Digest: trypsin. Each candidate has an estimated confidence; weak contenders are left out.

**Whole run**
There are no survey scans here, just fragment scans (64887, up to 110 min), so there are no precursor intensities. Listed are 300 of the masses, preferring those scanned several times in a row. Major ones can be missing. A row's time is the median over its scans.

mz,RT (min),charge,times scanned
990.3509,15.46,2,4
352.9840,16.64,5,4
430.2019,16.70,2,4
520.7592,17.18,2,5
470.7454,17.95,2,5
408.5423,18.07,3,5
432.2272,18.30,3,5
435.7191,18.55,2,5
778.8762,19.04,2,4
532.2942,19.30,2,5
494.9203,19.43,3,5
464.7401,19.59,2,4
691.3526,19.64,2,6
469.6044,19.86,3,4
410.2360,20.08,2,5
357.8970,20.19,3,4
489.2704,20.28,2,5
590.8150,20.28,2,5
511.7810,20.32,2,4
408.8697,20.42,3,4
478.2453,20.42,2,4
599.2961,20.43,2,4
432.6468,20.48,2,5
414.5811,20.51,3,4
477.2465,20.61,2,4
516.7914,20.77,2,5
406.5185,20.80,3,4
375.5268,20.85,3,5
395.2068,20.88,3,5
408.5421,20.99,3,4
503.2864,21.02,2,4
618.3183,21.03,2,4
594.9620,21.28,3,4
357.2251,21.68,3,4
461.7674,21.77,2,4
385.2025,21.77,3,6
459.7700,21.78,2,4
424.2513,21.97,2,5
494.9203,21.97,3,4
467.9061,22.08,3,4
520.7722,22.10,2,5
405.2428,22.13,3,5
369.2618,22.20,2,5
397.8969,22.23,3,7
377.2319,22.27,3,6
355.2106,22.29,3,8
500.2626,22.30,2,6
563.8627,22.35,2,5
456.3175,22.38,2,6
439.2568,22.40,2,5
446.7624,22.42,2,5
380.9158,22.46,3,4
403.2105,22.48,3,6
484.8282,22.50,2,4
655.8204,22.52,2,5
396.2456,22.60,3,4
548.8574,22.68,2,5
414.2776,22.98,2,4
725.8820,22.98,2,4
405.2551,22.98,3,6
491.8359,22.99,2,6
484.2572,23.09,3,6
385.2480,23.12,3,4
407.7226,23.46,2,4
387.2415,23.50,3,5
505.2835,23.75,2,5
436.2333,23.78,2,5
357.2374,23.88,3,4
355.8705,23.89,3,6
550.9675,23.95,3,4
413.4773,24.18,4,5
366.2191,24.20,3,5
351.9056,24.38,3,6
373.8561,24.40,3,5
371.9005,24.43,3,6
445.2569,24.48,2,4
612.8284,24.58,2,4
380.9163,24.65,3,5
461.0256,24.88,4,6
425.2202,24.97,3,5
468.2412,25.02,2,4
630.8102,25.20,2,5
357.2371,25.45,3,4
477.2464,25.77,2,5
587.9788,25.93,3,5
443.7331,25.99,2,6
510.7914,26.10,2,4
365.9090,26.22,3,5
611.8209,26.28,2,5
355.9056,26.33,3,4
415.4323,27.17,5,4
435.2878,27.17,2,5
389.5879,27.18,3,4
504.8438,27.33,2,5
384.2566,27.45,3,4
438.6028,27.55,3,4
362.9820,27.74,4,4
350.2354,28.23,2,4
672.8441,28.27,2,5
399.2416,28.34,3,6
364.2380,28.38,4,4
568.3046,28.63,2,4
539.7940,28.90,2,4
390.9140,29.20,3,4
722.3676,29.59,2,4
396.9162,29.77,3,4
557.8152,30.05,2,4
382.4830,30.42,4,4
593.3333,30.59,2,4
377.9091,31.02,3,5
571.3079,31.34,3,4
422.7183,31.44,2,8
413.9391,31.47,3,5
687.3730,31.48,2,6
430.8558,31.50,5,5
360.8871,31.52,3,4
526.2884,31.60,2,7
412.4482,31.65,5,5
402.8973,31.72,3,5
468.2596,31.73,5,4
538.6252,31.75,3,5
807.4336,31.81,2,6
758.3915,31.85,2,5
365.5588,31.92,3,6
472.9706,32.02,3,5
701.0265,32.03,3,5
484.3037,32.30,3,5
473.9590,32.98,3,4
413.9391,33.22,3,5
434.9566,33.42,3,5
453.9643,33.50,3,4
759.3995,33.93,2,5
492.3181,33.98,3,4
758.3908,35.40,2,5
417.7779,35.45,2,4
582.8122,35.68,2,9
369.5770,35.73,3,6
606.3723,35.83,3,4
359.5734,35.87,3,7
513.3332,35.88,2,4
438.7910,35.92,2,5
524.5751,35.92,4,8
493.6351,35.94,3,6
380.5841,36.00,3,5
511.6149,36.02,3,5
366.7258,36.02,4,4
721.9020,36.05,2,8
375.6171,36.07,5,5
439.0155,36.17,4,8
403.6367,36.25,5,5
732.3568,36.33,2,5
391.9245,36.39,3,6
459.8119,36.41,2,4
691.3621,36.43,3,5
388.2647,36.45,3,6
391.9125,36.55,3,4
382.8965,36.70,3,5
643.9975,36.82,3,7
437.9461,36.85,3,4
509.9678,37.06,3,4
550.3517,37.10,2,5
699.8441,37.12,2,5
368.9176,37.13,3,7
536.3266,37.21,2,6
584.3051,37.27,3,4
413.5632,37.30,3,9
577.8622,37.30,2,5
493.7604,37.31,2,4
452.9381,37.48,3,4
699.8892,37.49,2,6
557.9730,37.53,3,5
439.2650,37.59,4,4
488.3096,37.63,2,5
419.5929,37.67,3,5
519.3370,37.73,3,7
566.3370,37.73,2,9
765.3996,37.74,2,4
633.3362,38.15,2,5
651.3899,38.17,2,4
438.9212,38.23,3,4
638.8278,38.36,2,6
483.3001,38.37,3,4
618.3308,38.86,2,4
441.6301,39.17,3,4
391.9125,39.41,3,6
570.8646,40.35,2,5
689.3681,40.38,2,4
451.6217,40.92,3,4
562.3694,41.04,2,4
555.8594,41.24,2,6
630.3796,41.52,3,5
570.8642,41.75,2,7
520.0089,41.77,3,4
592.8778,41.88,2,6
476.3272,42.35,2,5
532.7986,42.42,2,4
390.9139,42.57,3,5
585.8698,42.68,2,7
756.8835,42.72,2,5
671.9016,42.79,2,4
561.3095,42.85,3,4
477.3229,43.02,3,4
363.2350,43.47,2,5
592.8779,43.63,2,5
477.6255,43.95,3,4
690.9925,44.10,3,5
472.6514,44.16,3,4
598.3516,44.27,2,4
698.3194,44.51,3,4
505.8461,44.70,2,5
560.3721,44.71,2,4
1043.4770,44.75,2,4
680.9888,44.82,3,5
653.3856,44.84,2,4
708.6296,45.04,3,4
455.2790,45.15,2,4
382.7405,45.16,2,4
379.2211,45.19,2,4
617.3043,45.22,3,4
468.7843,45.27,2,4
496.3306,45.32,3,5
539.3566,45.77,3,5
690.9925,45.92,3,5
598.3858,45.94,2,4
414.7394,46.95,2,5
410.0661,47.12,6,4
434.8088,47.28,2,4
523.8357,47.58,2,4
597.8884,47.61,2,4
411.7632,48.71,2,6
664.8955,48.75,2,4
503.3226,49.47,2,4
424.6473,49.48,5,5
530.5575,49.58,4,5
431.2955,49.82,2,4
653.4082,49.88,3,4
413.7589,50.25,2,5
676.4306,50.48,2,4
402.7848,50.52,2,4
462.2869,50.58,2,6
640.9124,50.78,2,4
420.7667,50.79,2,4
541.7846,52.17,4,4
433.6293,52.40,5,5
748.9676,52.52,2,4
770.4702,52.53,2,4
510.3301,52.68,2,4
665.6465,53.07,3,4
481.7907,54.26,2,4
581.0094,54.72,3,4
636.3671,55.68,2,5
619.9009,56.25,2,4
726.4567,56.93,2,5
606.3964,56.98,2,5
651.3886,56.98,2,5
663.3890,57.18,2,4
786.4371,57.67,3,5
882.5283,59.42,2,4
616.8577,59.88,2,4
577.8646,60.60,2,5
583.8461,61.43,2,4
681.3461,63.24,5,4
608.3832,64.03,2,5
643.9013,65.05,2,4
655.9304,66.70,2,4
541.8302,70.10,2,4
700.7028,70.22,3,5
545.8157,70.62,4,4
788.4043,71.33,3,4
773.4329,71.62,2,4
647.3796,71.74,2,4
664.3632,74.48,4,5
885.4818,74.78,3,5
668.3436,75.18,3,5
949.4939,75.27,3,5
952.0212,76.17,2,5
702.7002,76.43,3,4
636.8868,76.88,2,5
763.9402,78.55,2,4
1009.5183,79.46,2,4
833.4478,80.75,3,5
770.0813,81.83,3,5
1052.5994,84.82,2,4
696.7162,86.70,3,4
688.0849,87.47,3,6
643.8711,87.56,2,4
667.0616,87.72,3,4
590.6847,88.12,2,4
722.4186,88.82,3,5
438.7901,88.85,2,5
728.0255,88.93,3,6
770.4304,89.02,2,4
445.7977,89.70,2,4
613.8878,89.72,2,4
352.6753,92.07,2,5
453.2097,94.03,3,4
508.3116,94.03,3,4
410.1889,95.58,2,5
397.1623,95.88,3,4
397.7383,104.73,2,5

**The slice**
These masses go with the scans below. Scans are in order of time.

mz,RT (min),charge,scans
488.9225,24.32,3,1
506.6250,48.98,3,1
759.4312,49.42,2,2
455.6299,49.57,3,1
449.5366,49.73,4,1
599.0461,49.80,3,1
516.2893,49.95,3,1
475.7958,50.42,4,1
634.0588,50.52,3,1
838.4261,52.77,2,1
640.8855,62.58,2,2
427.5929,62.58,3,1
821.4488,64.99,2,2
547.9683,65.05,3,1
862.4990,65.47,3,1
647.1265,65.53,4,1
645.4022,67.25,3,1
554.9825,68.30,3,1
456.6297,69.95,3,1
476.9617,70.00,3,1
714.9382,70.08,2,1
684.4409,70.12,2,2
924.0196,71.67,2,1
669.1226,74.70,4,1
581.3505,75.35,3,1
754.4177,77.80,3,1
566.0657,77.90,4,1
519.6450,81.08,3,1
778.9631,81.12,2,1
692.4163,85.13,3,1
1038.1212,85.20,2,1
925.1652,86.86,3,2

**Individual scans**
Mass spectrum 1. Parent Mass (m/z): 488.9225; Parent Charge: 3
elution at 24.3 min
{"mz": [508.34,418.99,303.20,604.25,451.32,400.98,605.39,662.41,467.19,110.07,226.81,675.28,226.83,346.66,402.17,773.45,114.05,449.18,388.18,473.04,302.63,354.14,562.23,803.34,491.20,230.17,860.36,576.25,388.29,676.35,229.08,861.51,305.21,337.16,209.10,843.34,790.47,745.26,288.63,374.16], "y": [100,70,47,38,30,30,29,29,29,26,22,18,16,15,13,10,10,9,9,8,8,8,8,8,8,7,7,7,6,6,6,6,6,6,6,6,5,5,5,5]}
Peak identities:
110.07 H immonium
114.05 b_1
209.10 int(HA)
229.08 b_2
302.63 b_5^2
303.20 y_3^2
305.21 tag ion
337.16 int(HAQ)
354.14 int(DTH)
402.17 b_7^2
449.18 b_4-H2O
451.32 y_1
467.19 b_4
491.20 int(DTHH)
508.34 y_2
576.25 a_5
604.25 b_5
605.39 y_3
662.41 y_4
675.28 b_6
676.35 y_10^2
773.45 y_5-NH3
790.47 y_5
803.34 b_7
843.34 b_8-NH3
860.36 b_8
861.51 y_6
Hits:
1) [Acetyl]-ADTHHAQGPGK[TMTpro] (0.99)

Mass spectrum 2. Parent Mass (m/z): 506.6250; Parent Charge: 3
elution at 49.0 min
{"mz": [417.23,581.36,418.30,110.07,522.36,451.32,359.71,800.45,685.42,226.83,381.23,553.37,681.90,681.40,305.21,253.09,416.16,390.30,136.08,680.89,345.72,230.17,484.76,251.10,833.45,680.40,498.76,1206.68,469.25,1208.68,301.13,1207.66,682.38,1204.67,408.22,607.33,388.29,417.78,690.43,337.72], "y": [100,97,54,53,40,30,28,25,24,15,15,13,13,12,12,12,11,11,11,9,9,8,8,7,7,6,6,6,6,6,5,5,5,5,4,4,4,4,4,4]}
Peak identities:
110.07 H immonium
136.08 Y immonium
253.09 int(HD)
301.13 int(YH)
305.21 tag ion
359.71 b_3^2
390.30 a_1
408.22 b_4-H2O^2
416.16 int(YHD)
417.23 b_4^2
418.30 b_1
451.32 y_1
469.25 y_5^2
498.76 b_5^2
522.36 y_2
553.37 a_2
581.36 b_2
685.42 y_3
690.43 a_3
800.45 y_4
833.45 b_4
Hits:
1) [TMTpro]-LYHDYAK[TMTpro] (0.99)

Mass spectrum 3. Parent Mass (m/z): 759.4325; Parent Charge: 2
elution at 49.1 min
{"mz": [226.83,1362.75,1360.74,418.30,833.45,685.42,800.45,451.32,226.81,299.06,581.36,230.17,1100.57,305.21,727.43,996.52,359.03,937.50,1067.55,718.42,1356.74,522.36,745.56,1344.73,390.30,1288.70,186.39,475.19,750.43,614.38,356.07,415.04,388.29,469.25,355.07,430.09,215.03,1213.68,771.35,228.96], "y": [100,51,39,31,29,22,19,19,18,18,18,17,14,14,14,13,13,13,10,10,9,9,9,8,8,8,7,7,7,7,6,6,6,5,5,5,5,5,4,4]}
Same neutral mass as scan 2, at another charge and at about the same time. Recurring here: scan 2's b_1, b_2, b_4, y_1, y_2, y_3, y_4 and y_5^2.
Peak identities:
305.21 tag ion
390.30 a_1
418.30 b_1
451.32 y_1
469.25 y_5^2
522.36 y_2
581.36 b_2
685.42 y_3
718.42 b_3
750.43 precursor-H2O^2
800.45 y_4
833.45 b_4
937.50 y_5
996.52 b_5
1067.55 b_6
1100.57 y_6
Hits:
1) [TMTpro]-LYHDYAK[TMTpro] (0.99)

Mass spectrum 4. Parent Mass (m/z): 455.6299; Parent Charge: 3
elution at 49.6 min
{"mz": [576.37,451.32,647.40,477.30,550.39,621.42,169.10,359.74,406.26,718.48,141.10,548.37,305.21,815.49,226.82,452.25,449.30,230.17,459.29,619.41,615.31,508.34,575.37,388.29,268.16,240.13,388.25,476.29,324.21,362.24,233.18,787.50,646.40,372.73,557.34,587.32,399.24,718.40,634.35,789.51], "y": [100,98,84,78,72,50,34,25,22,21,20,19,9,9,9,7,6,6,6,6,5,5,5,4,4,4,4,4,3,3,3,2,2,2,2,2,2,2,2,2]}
Peak identities:
141.10 int(AP-CO)
169.10 int(AP)
240.13 int(APA)
268.16 int(VAP)
305.21 tag ion
359.74 y_4^2
406.26 b_1
449.30 a_2
451.32 y_1
459.29 b_2-H2O
477.30 b_2
548.37 a_3
550.39 y_2
576.37 b_3
621.42 y_3
647.40 b_4
718.48 y_4
787.50 a_6
789.51 y_5
815.49 b_6
Hits:
1) [TMTpro]-TAVAPAVK[TMTpro] (0.99)

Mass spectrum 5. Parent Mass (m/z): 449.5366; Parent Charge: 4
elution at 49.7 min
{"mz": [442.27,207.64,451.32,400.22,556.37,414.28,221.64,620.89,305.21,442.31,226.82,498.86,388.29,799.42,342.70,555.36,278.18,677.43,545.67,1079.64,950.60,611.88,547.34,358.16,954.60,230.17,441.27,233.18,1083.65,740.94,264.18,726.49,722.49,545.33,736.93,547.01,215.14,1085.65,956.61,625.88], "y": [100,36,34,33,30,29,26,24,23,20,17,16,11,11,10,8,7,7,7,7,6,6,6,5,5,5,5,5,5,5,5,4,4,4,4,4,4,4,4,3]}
Peak identities:
221.64 b_1^2
278.18 b_2^2
305.21 tag ion
342.70 b_3^2
358.16 int(LED)
400.22 b_4^2
414.28 a_1
442.27 b_1
442.31 y_2^2
451.32 y_1
498.86 y_3^2
555.36 b_2
556.37 y_4^2
611.88 y_5-H2O^2
620.89 y_5^2
677.43 y_6^2
799.42 b_4
Hits:
1) [TMTpro]-HLEDLK[TMTpro]K[TMTpro] (0.99)

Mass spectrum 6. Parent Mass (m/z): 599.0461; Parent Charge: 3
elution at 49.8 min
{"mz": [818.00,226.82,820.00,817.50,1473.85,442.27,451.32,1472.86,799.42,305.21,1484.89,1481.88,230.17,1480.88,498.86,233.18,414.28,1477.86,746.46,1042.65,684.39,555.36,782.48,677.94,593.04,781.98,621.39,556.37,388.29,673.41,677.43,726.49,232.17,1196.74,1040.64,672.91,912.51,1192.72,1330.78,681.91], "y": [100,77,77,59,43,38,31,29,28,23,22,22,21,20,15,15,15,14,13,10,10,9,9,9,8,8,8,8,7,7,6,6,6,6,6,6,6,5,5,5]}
The same neutral mass as scan 5, at another charge and at about the same time. The peaks in common include that scan's b_1, b_2, b_4, y_1, y_3^2, y_4^2 and y_6^2.
Peak identities:
305.21 tag ion
414.28 a_1
442.27 b_1
451.32 y_1
498.86 y_3^2
555.36 b_2
556.37 y_4^2
593.04 precursor-H2O^3
672.91 b_6^2
673.41 b_6^2 isotope
677.43 y_6^2
677.94 y_6^2 isotope
684.39 b_3
799.42 b_4
912.51 b_5
Hits:
1) [TMTpro]-HLEDLK[TMTpro]K[TMTpro] (0.99)

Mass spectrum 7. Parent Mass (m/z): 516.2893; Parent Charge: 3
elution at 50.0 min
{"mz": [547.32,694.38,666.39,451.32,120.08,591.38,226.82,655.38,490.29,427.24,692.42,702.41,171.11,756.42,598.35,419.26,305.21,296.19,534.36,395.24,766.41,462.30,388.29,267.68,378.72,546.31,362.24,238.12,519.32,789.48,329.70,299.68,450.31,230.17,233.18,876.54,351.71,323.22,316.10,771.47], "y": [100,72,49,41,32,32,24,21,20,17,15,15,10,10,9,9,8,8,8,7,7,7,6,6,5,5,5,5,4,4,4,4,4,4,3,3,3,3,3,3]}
Peak identities:
120.08 F immonium
267.68 y_2-CH4SO^2
299.68 y_2^2
305.21 tag ion
362.24 b_1
378.72 y_4^2
395.24 y_5-CH4SO^2
419.26 b_2
427.24 y_5^2
451.32 y_1
462.30 a_3
490.29 b_3
519.32 a_4
534.36 y_2-CH4SO
547.32 b_4
591.38 y_3-CH4SO
598.35 y_2
655.38 y_3
666.39 a_5
692.42 y_4-CH4SO
694.38 b_5
756.42 y_4
789.48 y_5-CH4SO
Hits:
1) [TMTpro]-GGAGFPTGM[Oxidation]K[TMTpro] (0.99)

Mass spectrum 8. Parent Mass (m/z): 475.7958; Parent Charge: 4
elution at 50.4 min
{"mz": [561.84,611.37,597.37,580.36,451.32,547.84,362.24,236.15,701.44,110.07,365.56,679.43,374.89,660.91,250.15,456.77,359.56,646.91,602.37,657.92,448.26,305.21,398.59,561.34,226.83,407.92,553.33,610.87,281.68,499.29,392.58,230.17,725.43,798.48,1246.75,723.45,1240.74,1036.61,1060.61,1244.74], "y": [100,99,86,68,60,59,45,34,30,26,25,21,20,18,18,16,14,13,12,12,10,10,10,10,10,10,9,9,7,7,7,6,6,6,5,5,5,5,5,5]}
Peak identities:
110.07 H immonium
250.15 b_2^2
281.68 y_2-H2O^2
305.21 tag ion
362.24 b_1
374.89 b_8^3
407.92 b_9^3
448.26 b_6-NH3^2
451.32 y_1
456.77 b_6^2
499.29 b_2
553.33 b_8-NH3^2
561.84 b_8^2
580.36 y_2
602.37 b_9-H2O^2
611.37 b_9^2
657.92 y_9^2
660.91 b_10^2
679.43 y_3
701.44 y_10^2
725.43 b_11^2
Hits:
1) [TMTpro]-GHSGIRPLVVEK[TMTpro] (0.99)

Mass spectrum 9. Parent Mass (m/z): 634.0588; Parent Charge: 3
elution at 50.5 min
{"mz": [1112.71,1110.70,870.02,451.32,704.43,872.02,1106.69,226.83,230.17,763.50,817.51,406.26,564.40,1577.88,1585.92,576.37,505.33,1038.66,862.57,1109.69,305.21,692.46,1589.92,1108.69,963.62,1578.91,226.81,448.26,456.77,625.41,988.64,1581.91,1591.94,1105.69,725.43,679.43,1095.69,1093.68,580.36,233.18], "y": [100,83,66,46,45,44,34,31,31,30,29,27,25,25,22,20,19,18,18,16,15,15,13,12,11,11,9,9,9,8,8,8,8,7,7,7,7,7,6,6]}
Same neutral mass as scan 8, in a different charge state and at about the same time. Shared peaks include that scan's b_6^2, b_11^2, y_1, y_2 and y_3.
Peak identities:
305.21 tag ion
448.26 b_6-NH3^2
451.32 y_1
456.77 b_6^2
580.36 y_2
679.43 y_3
725.43 b_11^2
988.64 y_6
Hits:
1) [TMTpro]-GHSGIRPLVVEK[TMTpro] (0.90)

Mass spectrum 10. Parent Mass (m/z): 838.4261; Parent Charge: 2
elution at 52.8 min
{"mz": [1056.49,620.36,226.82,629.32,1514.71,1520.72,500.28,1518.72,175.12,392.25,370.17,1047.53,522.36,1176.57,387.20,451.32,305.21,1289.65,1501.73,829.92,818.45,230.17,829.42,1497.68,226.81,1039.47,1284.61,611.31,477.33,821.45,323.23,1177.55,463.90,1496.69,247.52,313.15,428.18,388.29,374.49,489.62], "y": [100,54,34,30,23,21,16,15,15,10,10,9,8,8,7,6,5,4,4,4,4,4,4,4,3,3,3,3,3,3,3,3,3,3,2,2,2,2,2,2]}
Peak identities:
175.12 y_1
305.21 tag ion
313.15 int(PTN)
370.17 y_3-NH3
387.20 y_3
392.25 b_1
428.18 int(DPTN)
477.33 a_2
500.28 y_4
611.31 y_5-H2O
620.36 b_3
629.32 y_5
818.45 b_5
829.42 precursor-H2O^2
829.92 precursor-H2O^2 isotope
1039.47 y_9-NH3
1047.53 b_7
1056.49 y_9
1176.57 b_8
1284.61 y_11
1289.65 b_9
1501.73 b_11
Hits:
1) [TMTpro]-SLDPTNDELPDR (0.99)

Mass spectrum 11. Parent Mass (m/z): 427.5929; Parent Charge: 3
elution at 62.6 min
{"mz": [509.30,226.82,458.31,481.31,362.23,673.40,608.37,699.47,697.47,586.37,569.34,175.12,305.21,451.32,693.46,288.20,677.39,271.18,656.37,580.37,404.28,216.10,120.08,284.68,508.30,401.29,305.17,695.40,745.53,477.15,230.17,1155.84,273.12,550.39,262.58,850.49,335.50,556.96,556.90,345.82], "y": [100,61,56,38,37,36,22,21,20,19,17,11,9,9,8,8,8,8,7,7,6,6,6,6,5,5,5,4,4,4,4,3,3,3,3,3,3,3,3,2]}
Peak identities:
120.08 F immonium
175.12 y_1
216.10 int(SQ)
271.18 y_2-NH3
273.12 int(SQG)
288.20 y_2
305.21 tag ion
362.23 b_1
401.29 y_3
458.31 y_4
481.31 a_2
509.30 b_2
569.34 y_5-NH3
580.37 a_3
586.37 y_5
608.37 b_3
656.37 y_6-NH3
673.40 y_6
677.39 b_4-H2O
695.40 b_4
Hits:
1) [TMTpro]-GFVSQGIIR (0.99)

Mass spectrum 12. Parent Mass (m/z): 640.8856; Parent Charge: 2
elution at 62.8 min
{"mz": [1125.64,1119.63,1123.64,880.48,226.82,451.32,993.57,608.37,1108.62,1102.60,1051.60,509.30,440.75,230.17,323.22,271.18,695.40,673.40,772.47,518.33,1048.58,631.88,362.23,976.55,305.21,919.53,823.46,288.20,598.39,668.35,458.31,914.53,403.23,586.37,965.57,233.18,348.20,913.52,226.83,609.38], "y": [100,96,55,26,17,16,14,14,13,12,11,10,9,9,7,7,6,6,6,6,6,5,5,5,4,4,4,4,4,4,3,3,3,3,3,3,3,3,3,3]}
Same neutral mass as scan 11, at another charge and at about the same time. Shared peaks include that scan's b_1, b_2, b_3, b_4, y_2, y_4, y_5 and y_6.
Peak identities:
271.18 y_2-NH3
288.20 y_2
305.21 tag ion
362.23 b_1
458.31 y_4
509.30 b_2
586.37 y_5
608.37 b_3
631.88 precursor-H2O^2
673.40 y_6
695.40 b_4
772.47 y_7
823.46 b_5
880.48 b_6
919.53 y_8
965.57 a_7
993.57 b_7
Hits:
1) [TMTpro]-GFVSQGIIR (0.99)

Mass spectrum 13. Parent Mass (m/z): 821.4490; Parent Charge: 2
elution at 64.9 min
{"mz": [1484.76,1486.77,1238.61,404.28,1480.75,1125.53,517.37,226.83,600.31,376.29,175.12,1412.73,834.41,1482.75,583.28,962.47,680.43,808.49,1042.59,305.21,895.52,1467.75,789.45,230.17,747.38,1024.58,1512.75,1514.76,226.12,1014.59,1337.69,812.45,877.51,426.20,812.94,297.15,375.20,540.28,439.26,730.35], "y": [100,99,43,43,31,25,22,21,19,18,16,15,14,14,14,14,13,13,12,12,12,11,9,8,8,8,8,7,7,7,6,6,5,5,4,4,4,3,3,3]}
Peak identities:
175.12 y_1
226.12 int(PQ)
297.15 int(PQA)
305.21 tag ion
375.20 y_3
376.29 a_1
404.28 b_1
426.20 int(PQAE)
517.37 b_2
583.28 y_5-NH3
600.31 y_5
680.43 b_3
730.35 y_6-NH3
747.38 y_6
808.49 b_4
812.45 precursor-H2O^2
812.94 precursor-NH3^2
834.41 y_7
877.51 b_5-H2O
895.52 b_5
962.47 y_8
1014.59 a_6
1024.58 b_6-H2O
1042.59 b_6
1125.53 y_9
1238.61 y_10
Hits:
1) [TMTpro]-VLYQSFPQAER (0.99)

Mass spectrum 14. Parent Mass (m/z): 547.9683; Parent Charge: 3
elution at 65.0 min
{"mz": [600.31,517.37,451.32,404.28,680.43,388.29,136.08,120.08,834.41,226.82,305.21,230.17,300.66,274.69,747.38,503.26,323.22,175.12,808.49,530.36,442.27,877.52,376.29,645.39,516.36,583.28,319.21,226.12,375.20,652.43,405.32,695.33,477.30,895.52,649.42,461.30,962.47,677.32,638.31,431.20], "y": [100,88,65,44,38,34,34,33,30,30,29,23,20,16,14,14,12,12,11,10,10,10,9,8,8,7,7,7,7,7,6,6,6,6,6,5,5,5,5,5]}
The same neutral mass as scan 13, in a different charge state and at about the same time. The peaks in common include that scan's b_4, b_5, y_1, y_3, y_5, y_6, y_7 and y_8.
Peak identities:
120.08 F immonium
136.08 Y immonium
175.12 y_1
226.12 int(PQ)
300.66 y_5^2
305.21 tag ion
375.20 y_3
376.29 a_1
404.28 b_1
503.26 y_4
517.37 b_2
583.28 y_5-NH3
600.31 y_5
652.43 a_3
680.43 b_3
747.38 y_6
808.49 b_4
834.41 y_7
895.52 b_5
962.47 y_8
Hits:
1) [TMTpro]-VLYQSFPQAER (0.99)

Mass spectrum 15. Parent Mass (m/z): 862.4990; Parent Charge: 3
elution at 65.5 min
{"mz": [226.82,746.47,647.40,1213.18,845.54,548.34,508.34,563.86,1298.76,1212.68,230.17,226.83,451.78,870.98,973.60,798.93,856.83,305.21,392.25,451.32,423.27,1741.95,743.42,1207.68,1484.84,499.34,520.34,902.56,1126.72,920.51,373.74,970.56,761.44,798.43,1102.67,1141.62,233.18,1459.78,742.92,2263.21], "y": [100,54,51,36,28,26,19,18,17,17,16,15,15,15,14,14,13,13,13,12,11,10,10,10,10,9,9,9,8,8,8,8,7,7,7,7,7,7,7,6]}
Peak identities:
305.21 tag ion
392.25 b_1
451.32 y_1
499.34 y_4^2
508.34 y_2
520.34 a_3
548.34 b_3
563.86 y_5^2
647.40 b_4
742.92 y_8^2
743.42 y_8^2 isotope
746.47 b_5
845.54 b_6
856.83 precursor-NH3^3
870.98 y_11^2
902.56 b_7
920.51 y_12^2
973.60 b_8
1126.72 y_5
1298.76 y_7
1459.78 b_12
1484.84 y_8
Hits:
1) [TMTpro]-SGVVVVGAQWGDEGK[TMTpro]GK[TMTpro] (0.99)

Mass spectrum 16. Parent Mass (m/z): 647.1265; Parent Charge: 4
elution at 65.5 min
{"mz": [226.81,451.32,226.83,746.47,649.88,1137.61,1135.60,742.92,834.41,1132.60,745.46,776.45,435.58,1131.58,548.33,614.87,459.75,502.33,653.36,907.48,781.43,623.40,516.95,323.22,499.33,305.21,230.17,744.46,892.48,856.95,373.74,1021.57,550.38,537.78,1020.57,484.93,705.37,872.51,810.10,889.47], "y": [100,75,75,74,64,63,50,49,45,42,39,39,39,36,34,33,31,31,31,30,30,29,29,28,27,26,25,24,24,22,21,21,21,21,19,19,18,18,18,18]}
The same neutral mass as scan 15, at another charge and at about the same time. The peaks in common include that scan's b_3, b_5, y_1, y_4^2 and y_8^2.
Peak identities:
305.21 tag ion
451.32 y_1
499.33 y_4^2
548.33 b_3
649.88 y_7^2
742.92 y_8^2
746.47 b_5
Hits:
1) [TMTpro]-SGVVVVGAQWGDEGK[TMTpro]GK[TMTpro] (0.90)
Further peaks fit a co-eluting peptide: [TMTpro]-GLVSDMIHGGTK[TMTpro]D/3 at m/z 646.69, with b_5 776.45, y_5 781.43, b_6 907.48, b_7 1020.57

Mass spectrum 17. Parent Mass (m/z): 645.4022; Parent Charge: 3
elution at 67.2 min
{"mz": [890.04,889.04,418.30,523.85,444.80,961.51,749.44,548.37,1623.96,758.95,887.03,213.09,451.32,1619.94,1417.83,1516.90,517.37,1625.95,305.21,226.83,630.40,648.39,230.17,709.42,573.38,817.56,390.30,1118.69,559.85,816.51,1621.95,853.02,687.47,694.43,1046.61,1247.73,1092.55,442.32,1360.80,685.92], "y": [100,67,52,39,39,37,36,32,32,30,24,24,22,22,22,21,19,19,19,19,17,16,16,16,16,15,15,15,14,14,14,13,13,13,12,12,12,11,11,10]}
Peak identities:
305.21 tag ion
390.30 a_1
418.30 b_1
444.80 y_5^2
517.37 b_2
559.85 y_7^2
687.47 b_4
709.42 y_10^2
758.95 y_11^2
816.51 b_5
817.56 y_4
1046.61 b_7
1118.69 y_7
1247.73 y_8
1360.80 y_9
1417.83 y_10
1516.90 y_11
Hits:
1) [TMTpro]-IVGLQ[Deamidated]TEAPLK[TMTpro]R (0.99)

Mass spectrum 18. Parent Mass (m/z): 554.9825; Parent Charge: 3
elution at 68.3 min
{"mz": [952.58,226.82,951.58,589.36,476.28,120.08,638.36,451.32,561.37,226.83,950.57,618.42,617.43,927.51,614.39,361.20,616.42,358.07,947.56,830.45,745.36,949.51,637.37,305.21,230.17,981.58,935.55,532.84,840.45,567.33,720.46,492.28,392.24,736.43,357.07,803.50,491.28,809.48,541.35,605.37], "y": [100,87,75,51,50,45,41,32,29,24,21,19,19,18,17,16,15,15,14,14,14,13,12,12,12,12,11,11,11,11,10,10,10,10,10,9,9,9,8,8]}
Peak identities:
120.08 F immonium
305.21 tag ion
451.32 y_1
476.28 b_2
561.37 a_3
589.36 b_3
614.39 y_2
736.43 b_4
830.45 y_4
927.51 y_5
Hits:
1) [TMTpro]-GNIFPTDYK[TMTpro] (0.99)

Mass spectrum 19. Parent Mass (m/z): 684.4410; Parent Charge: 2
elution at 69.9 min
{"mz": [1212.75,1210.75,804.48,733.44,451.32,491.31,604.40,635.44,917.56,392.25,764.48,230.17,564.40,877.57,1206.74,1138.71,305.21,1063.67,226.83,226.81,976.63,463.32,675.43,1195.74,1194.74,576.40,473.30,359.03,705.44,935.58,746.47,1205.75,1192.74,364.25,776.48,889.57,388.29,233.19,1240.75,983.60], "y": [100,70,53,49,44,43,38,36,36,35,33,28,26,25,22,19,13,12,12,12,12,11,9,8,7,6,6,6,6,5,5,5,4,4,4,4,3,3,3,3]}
Peak identities:
305.21 tag ion
364.25 a_1
392.25 b_1
451.32 y_1
463.32 a_2
473.30 b_2-H2O
491.31 b_2
564.40 y_2
576.40 a_3
604.40 b_3
635.44 y_3
675.43 precursor-H2O^2
705.44 a_4
733.44 b_4
746.47 y_4-H2O
764.48 y_4
776.48 a_5
804.48 b_5
877.57 y_5
889.57 a_6
917.56 b_6
976.63 y_6
Hits:
1) [TMTpro]-SVIEALK[TMTpro] (0.99)

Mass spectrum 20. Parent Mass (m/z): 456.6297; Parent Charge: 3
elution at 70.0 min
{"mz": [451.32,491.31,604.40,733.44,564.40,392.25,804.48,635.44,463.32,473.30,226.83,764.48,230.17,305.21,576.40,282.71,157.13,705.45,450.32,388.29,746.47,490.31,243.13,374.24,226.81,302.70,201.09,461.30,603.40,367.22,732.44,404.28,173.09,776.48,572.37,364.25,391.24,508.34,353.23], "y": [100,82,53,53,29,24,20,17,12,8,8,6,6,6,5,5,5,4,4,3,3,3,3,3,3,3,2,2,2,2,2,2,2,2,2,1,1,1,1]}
Same neutral mass as scan 19, in a different charge state and at about the same time. Recurring here: that scan's b_2, b_3, b_4, b_5, y_1, y_2, y_3 and y_4.
Peak identities:
173.09 int(EA-CO)
201.09 int(EA)
243.13 int(IE)
282.71 y_2^2
305.21 tag ion
364.25 a_1
392.25 b_1
451.32 y_1
463.32 a_2
473.30 b_2-H2O
491.31 b_2
564.40 y_2
576.40 a_3
604.40 b_3
635.44 y_3
705.45 a_4
733.44 b_4
746.47 y_4-H2O
764.48 y_4
776.48 a_5
804.48 b_5
Hits:
1) [TMTpro]-SVIEALK[TMTpro] (0.99)

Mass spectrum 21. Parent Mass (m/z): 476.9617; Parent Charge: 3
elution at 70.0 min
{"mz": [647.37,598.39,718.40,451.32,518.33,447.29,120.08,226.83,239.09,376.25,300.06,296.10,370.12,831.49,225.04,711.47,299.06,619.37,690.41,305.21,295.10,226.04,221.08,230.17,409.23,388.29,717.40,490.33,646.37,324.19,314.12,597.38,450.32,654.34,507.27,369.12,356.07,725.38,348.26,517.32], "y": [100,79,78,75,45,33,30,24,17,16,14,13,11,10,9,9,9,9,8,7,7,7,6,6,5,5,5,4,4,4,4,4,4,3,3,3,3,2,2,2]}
Peak identities:
120.08 F immonium
305.21 tag ion
348.26 a_1
376.25 b_1
447.29 b_2
451.32 y_1
490.33 a_3
518.33 b_3
598.39 y_2
619.37 a_4
647.37 b_4
690.41 a_5
711.47 y_3
718.40 b_5
831.49 b_6
Hits:
1) [TMTpro]-AAAEALFK[TMTpro] (0.99)

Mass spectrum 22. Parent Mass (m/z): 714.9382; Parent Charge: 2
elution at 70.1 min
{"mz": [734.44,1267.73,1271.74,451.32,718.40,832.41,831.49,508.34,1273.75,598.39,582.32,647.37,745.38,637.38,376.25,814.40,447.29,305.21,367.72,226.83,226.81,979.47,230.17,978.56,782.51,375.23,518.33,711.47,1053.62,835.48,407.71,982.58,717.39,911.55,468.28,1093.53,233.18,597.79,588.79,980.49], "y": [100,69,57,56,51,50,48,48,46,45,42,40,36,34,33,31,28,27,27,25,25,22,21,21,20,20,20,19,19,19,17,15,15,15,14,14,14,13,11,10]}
The same neutral mass as scan 21, in a different charge state and at about the same time. Recurring here: scan 21's b_2, b_3, b_4, b_5, b_6, y_1, y_2 and y_3.
Peak identities:
305.21 tag ion
376.25 b_1
447.29 b_2
451.32 y_1
518.33 b_3
598.39 y_2
647.37 b_4
711.47 y_3
718.40 b_5
782.51 y_4
831.49 b_6
911.55 y_5
978.56 b_7
982.58 y_6
1053.62 y_7
Hits:
1) [TMTpro]-AAAEALFK[TMTpro] (0.99)
Further peaks fit a co-eluting peptide: [TMTpro]-YNYSFNTLTPEGK[TMTpro]/3 at m/z 714.72, with y_2 508.34, b_2 582.32, y_3 637.38, y_4 734.44, b_3 745.38, b_4 832.41, y_5 835.48, b_6 1093.53

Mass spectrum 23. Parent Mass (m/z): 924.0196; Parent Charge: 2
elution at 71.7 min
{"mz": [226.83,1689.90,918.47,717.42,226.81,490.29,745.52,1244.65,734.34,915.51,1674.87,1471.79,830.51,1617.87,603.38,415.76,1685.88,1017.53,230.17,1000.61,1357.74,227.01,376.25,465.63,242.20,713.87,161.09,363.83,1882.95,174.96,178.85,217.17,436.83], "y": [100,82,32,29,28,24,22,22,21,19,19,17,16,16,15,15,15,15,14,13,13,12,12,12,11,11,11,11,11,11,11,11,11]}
Peak identities:
376.25 b_1
490.29 b_2
603.38 b_3
717.42 b_4
734.34 y_7
830.51 b_5
915.51 precursor-NH3^2
918.47 y_9
1000.61 b_7
1017.53 y_10
1244.65 y_12
1357.74 y_13
1471.79 y_14
Hits:
1) [TMTpro]-ANINIVAIAQGSSER (0.99)

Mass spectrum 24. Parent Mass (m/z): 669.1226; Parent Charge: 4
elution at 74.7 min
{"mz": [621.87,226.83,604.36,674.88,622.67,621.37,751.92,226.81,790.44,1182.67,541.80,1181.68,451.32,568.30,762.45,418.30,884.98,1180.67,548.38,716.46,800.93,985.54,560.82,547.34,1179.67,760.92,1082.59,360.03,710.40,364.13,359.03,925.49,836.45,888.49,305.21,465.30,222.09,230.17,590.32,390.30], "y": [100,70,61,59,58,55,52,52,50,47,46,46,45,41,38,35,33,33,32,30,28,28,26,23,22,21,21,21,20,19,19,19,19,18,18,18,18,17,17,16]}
Peak identities:
305.21 tag ion
541.80 y_12^2
560.82 b_7^2
674.88 b_9^2
710.40 b_10^2
751.92 b_11-H2O^2
760.92 b_11^2
836.45 b_13-NH3^2
884.98 b_14-NH3^2
888.49 y_10
985.54 y_11
1082.59 y_12
Hits:
1) [TMTpro]-FRIDGNLVEATAPPAGTAAAIASR (0.90)

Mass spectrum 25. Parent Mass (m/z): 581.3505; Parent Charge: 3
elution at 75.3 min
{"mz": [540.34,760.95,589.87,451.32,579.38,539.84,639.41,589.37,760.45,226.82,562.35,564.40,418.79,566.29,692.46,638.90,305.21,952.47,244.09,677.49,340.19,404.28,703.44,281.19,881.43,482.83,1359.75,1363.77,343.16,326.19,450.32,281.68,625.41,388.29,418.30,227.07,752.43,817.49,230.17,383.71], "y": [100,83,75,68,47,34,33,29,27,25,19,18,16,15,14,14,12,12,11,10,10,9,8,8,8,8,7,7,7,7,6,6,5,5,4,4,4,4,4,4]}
Peak identities:
305.21 tag ion
451.32 y_1
564.40 y_2
566.29 b_2
677.49 y_3
881.43 b_5
952.47 b_6
Hits:
1) [TMTpro]-M[Oxidation]NLSDAILIK[TMTpro] (0.99)

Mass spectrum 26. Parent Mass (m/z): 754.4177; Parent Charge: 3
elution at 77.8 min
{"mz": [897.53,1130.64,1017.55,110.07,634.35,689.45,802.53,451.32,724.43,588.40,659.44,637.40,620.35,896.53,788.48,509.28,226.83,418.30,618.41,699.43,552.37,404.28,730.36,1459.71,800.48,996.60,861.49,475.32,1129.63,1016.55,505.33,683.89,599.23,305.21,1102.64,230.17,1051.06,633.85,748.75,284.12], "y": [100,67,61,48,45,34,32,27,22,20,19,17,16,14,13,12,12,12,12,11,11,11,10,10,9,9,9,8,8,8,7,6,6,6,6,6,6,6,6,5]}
Peak identities:
110.07 H immonium
284.12 int(PGE)
305.21 tag ion
418.30 b_1
451.32 y_1
505.33 b_2
599.23 int(PGEAED)
618.41 b_3
637.40 y_2
689.45 b_4
724.43 y_3
730.36 y_10^2
748.75 precursor-NH3^3
802.53 b_5
861.49 y_4
1459.71 y_10
Hits:
1) [TMTpro]-ISLALPGEAEDHSWK[TMTpro] (0.99)
Further peaks fit a co-eluting peptide: [TMTpro]-VALAENDLHVPTFTK[TMTpro]/3 at m/z 755.10, with b_2 475.32, y_2 552.37, b_3 588.40, b_4 659.44, y_3 699.43, b_5 788.48, y_4 800.48, y_5 897.53, y_6 996.60, b_7 1017.55, b_8 1130.64

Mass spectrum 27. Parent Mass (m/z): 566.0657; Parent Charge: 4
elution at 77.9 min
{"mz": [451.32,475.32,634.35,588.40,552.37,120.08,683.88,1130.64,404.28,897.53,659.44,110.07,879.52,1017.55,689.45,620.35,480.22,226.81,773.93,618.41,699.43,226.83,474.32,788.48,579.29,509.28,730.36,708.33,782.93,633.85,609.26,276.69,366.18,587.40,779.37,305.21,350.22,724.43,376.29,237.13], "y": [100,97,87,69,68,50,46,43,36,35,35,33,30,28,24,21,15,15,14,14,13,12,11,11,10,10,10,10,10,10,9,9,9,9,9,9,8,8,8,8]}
Same neutral mass as scan 26, at another charge and at about the same time. Recurring here: scan 26's b_3, b_4, y_1, y_3 and y_10^2.
Peak identities:
110.07 H immonium
305.21 tag ion
451.32 y_1
618.41 b_3
689.45 b_4
724.43 y_3
730.36 y_10^2
Hits:
1) [TMTpro]-ISLALPGEAEDHSWK[TMTpro] (0.90)
Further peaks fit a co-eluting peptide: [TMTpro]-VALAENDLHVPTFTK[TMTpro]/4 at m/z 566.58, with b_2 475.32, y_2 552.37, b_3 588.40, b_4 659.44, y_3 699.43, b_5 788.48, y_5 897.53, b_7 1017.55, b_8 1130.64

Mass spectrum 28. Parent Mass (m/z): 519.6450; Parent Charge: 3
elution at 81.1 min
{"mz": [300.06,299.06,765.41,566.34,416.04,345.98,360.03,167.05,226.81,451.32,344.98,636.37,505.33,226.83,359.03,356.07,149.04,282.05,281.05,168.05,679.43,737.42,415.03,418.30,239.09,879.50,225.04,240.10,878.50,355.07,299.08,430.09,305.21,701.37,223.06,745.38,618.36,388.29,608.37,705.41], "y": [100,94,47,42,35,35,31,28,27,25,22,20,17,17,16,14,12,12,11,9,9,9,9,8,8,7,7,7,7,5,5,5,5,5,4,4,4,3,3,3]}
Peak identities:
305.21 tag ion
418.30 b_1
451.32 y_1
505.33 b_2
566.34 y_2
608.37 a_3
618.36 b_3-H2O
636.37 b_3
679.43 y_3
737.42 a_4
765.41 b_4
878.50 b_5
879.50 b_5 isotope
Hits:
1) [TMTpro]-LSMELLDK[TMTpro] (0.99)

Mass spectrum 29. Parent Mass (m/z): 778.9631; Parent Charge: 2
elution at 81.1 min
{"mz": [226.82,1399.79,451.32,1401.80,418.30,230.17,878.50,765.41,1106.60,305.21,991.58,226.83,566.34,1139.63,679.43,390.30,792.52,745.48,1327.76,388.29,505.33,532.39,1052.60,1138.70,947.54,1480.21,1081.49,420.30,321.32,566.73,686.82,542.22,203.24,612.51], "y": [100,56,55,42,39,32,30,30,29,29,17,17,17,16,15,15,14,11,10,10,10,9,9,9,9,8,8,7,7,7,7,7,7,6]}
Same neutral mass as scan 28, in a different charge state and at about the same time. The peaks in common include that scan's b_1, b_2, b_4, b_5, y_1, y_2 and y_3.
Peak identities:
305.21 tag ion
390.30 a_1
418.30 b_1
451.32 y_1
505.33 b_2
566.34 y_2
679.43 y_3
765.41 b_4
792.52 y_4
878.50 b_5
991.58 b_6
1052.60 y_6
1106.60 b_7
1139.63 y_7
Hits:
1) [TMTpro]-LSMELLDK[TMTpro] (0.99)

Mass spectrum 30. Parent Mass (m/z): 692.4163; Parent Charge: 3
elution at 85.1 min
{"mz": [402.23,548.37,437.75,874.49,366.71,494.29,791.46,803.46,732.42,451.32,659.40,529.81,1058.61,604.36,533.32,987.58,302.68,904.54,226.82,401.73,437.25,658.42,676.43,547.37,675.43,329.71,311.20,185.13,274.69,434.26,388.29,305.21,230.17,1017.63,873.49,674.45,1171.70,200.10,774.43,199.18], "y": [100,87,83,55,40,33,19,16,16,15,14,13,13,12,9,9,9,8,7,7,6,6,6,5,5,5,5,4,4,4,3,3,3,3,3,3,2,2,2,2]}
Peak identities:
185.13 int(AI)
200.10 int(AQ)
274.69 y_2^2
305.21 tag ion
434.26 b_1
451.32 y_1
533.32 b_2
548.37 y_2
604.36 b_3
658.42 y_3-H2O
659.40 y_3-NH3
676.43 y_3
732.42 b_4
774.43 y_4-NH3
791.46 y_4
803.46 b_5
874.49 b_6
904.54 y_5
987.58 b_7
1017.63 y_6
1058.61 b_8
1171.70 b_9
Hits:
1) [TMTpro]-EVAQAAIALIDQPK[TMTpro] (0.99)

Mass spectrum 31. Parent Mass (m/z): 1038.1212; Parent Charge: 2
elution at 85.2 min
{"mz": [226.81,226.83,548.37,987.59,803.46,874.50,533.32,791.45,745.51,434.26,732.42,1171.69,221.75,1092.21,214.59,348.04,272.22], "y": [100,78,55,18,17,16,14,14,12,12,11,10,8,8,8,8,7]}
The same neutral mass as scan 30, at another charge and at about the same time. Recurring here: scan 30's b_2, b_4, b_5, b_6, b_7, b_9, y_2 and y_4.
Peak identities:
434.26 b_1
533.32 b_2
548.37 y_2
732.42 b_4
791.45 y_4
803.46 b_5
874.50 b_6
987.59 b_7
1171.69 b_9
Hits:
1) [TMTpro]-EVAQAAIALIDQPK[TMTpro] (0.99)

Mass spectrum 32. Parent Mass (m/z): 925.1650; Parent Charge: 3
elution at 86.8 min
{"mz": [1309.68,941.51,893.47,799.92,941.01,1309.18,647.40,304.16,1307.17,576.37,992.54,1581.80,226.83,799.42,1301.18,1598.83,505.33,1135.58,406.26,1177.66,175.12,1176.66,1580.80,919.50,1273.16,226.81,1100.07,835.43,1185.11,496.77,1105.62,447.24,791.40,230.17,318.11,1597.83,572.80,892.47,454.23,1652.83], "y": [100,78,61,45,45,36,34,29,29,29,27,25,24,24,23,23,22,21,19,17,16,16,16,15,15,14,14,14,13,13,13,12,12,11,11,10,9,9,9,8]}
Peak identities:
175.12 y_1
304.16 y_2
318.11 int(AMD)
406.26 b_1
454.23 int(PGIGE)
505.33 b_2
572.80 y_10^2
576.37 b_3
647.40 b_4
799.42 y_15^2
799.92 y_15^2 isotope
893.47 b_6
941.01 y_18^2
941.51 y_18^2 isotope
992.54 b_7
1105.62 b_8
1176.66 b_9
1177.66 b_9 isotope
1580.80 y_15-NH3
1581.80 y_15-NH3 isotope
1597.83 y_15
Hits:
1) [TMTpro]-TVAAMDVLAPGIGEIIGGSQREER (0.90)

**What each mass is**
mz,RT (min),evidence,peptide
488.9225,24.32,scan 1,[Acetyl]-ADTHHAQGPGK[TMTpro]
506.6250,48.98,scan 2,[TMTpro]-LYHDYAK[TMTpro]
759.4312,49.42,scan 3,[TMTpro]-LYHDYAK[TMTpro]
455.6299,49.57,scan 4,[TMTpro]-TAVAPAVK[TMTpro]
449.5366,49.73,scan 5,[TMTpro]-HLEDLK[TMTpro]K[TMTpro]
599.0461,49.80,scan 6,[TMTpro]-HLEDLK[TMTpro]K[TMTpro]
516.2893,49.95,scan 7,[TMTpro]-GGAGFPTGM[Oxidation]K[TMTpro]
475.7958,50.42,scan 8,[TMTpro]-GHSGIRPLVVEK[TMTpro]
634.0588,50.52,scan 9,[TMTpro]-GHSGIRPLVVEK[TMTpro]
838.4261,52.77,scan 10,[TMTpro]-SLDPTNDELPDR
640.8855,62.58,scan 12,[TMTpro]-GFVSQGIIR
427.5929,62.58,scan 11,[TMTpro]-GFVSQGIIR
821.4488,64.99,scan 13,[TMTpro]-VLYQSFPQAER
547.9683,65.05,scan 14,[TMTpro]-VLYQSFPQAER
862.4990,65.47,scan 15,[TMTpro]-SGVVVVGAQWGDEGK[TMTpro]GK[TMTpro]
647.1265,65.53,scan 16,[TMTpro]-SGVVVVGAQWGDEGK[TMTpro]GK[TMTpro]
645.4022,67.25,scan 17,[TMTpro]-IVGLQ[Deamidated]TEAPLK[TMTpro]R
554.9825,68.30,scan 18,[TMTpro]-GNIFPTDYK[TMTpro]
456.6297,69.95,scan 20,[TMTpro]-SVIEALK[TMTpro]
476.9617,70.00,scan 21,[TMTpro]-AAAEALFK[TMTpro]
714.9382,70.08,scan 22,[TMTpro]-AAAEALFK[TMTpro]
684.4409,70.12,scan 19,[TMTpro]-SVIEALK[TMTpro]
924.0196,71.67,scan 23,[TMTpro]-ANINIVAIAQGSSER
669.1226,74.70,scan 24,[TMTpro]-FRIDGNLVEATAPPAGTAAAIASR
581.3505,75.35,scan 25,[TMTpro]-M[Oxidation]NLSDAILIK[TMTpro]
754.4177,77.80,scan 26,[TMTpro]-ISLALPGEAEDHSWK[TMTpro]
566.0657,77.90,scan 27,[TMTpro]-ISLALPGEAEDHSWK[TMTpro]
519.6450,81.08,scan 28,[TMTpro]-LSMELLDK[TMTpro]
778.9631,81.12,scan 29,[TMTpro]-LSMELLDK[TMTpro]
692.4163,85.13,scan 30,[TMTpro]-EVAQAAIALIDQPK[TMTpro]
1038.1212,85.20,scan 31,[TMTpro]-EVAQAAIALIDQPK[TMTpro]
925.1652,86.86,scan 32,[TMTpro]-TVAAMDVLAPGIGEIIGGSQREER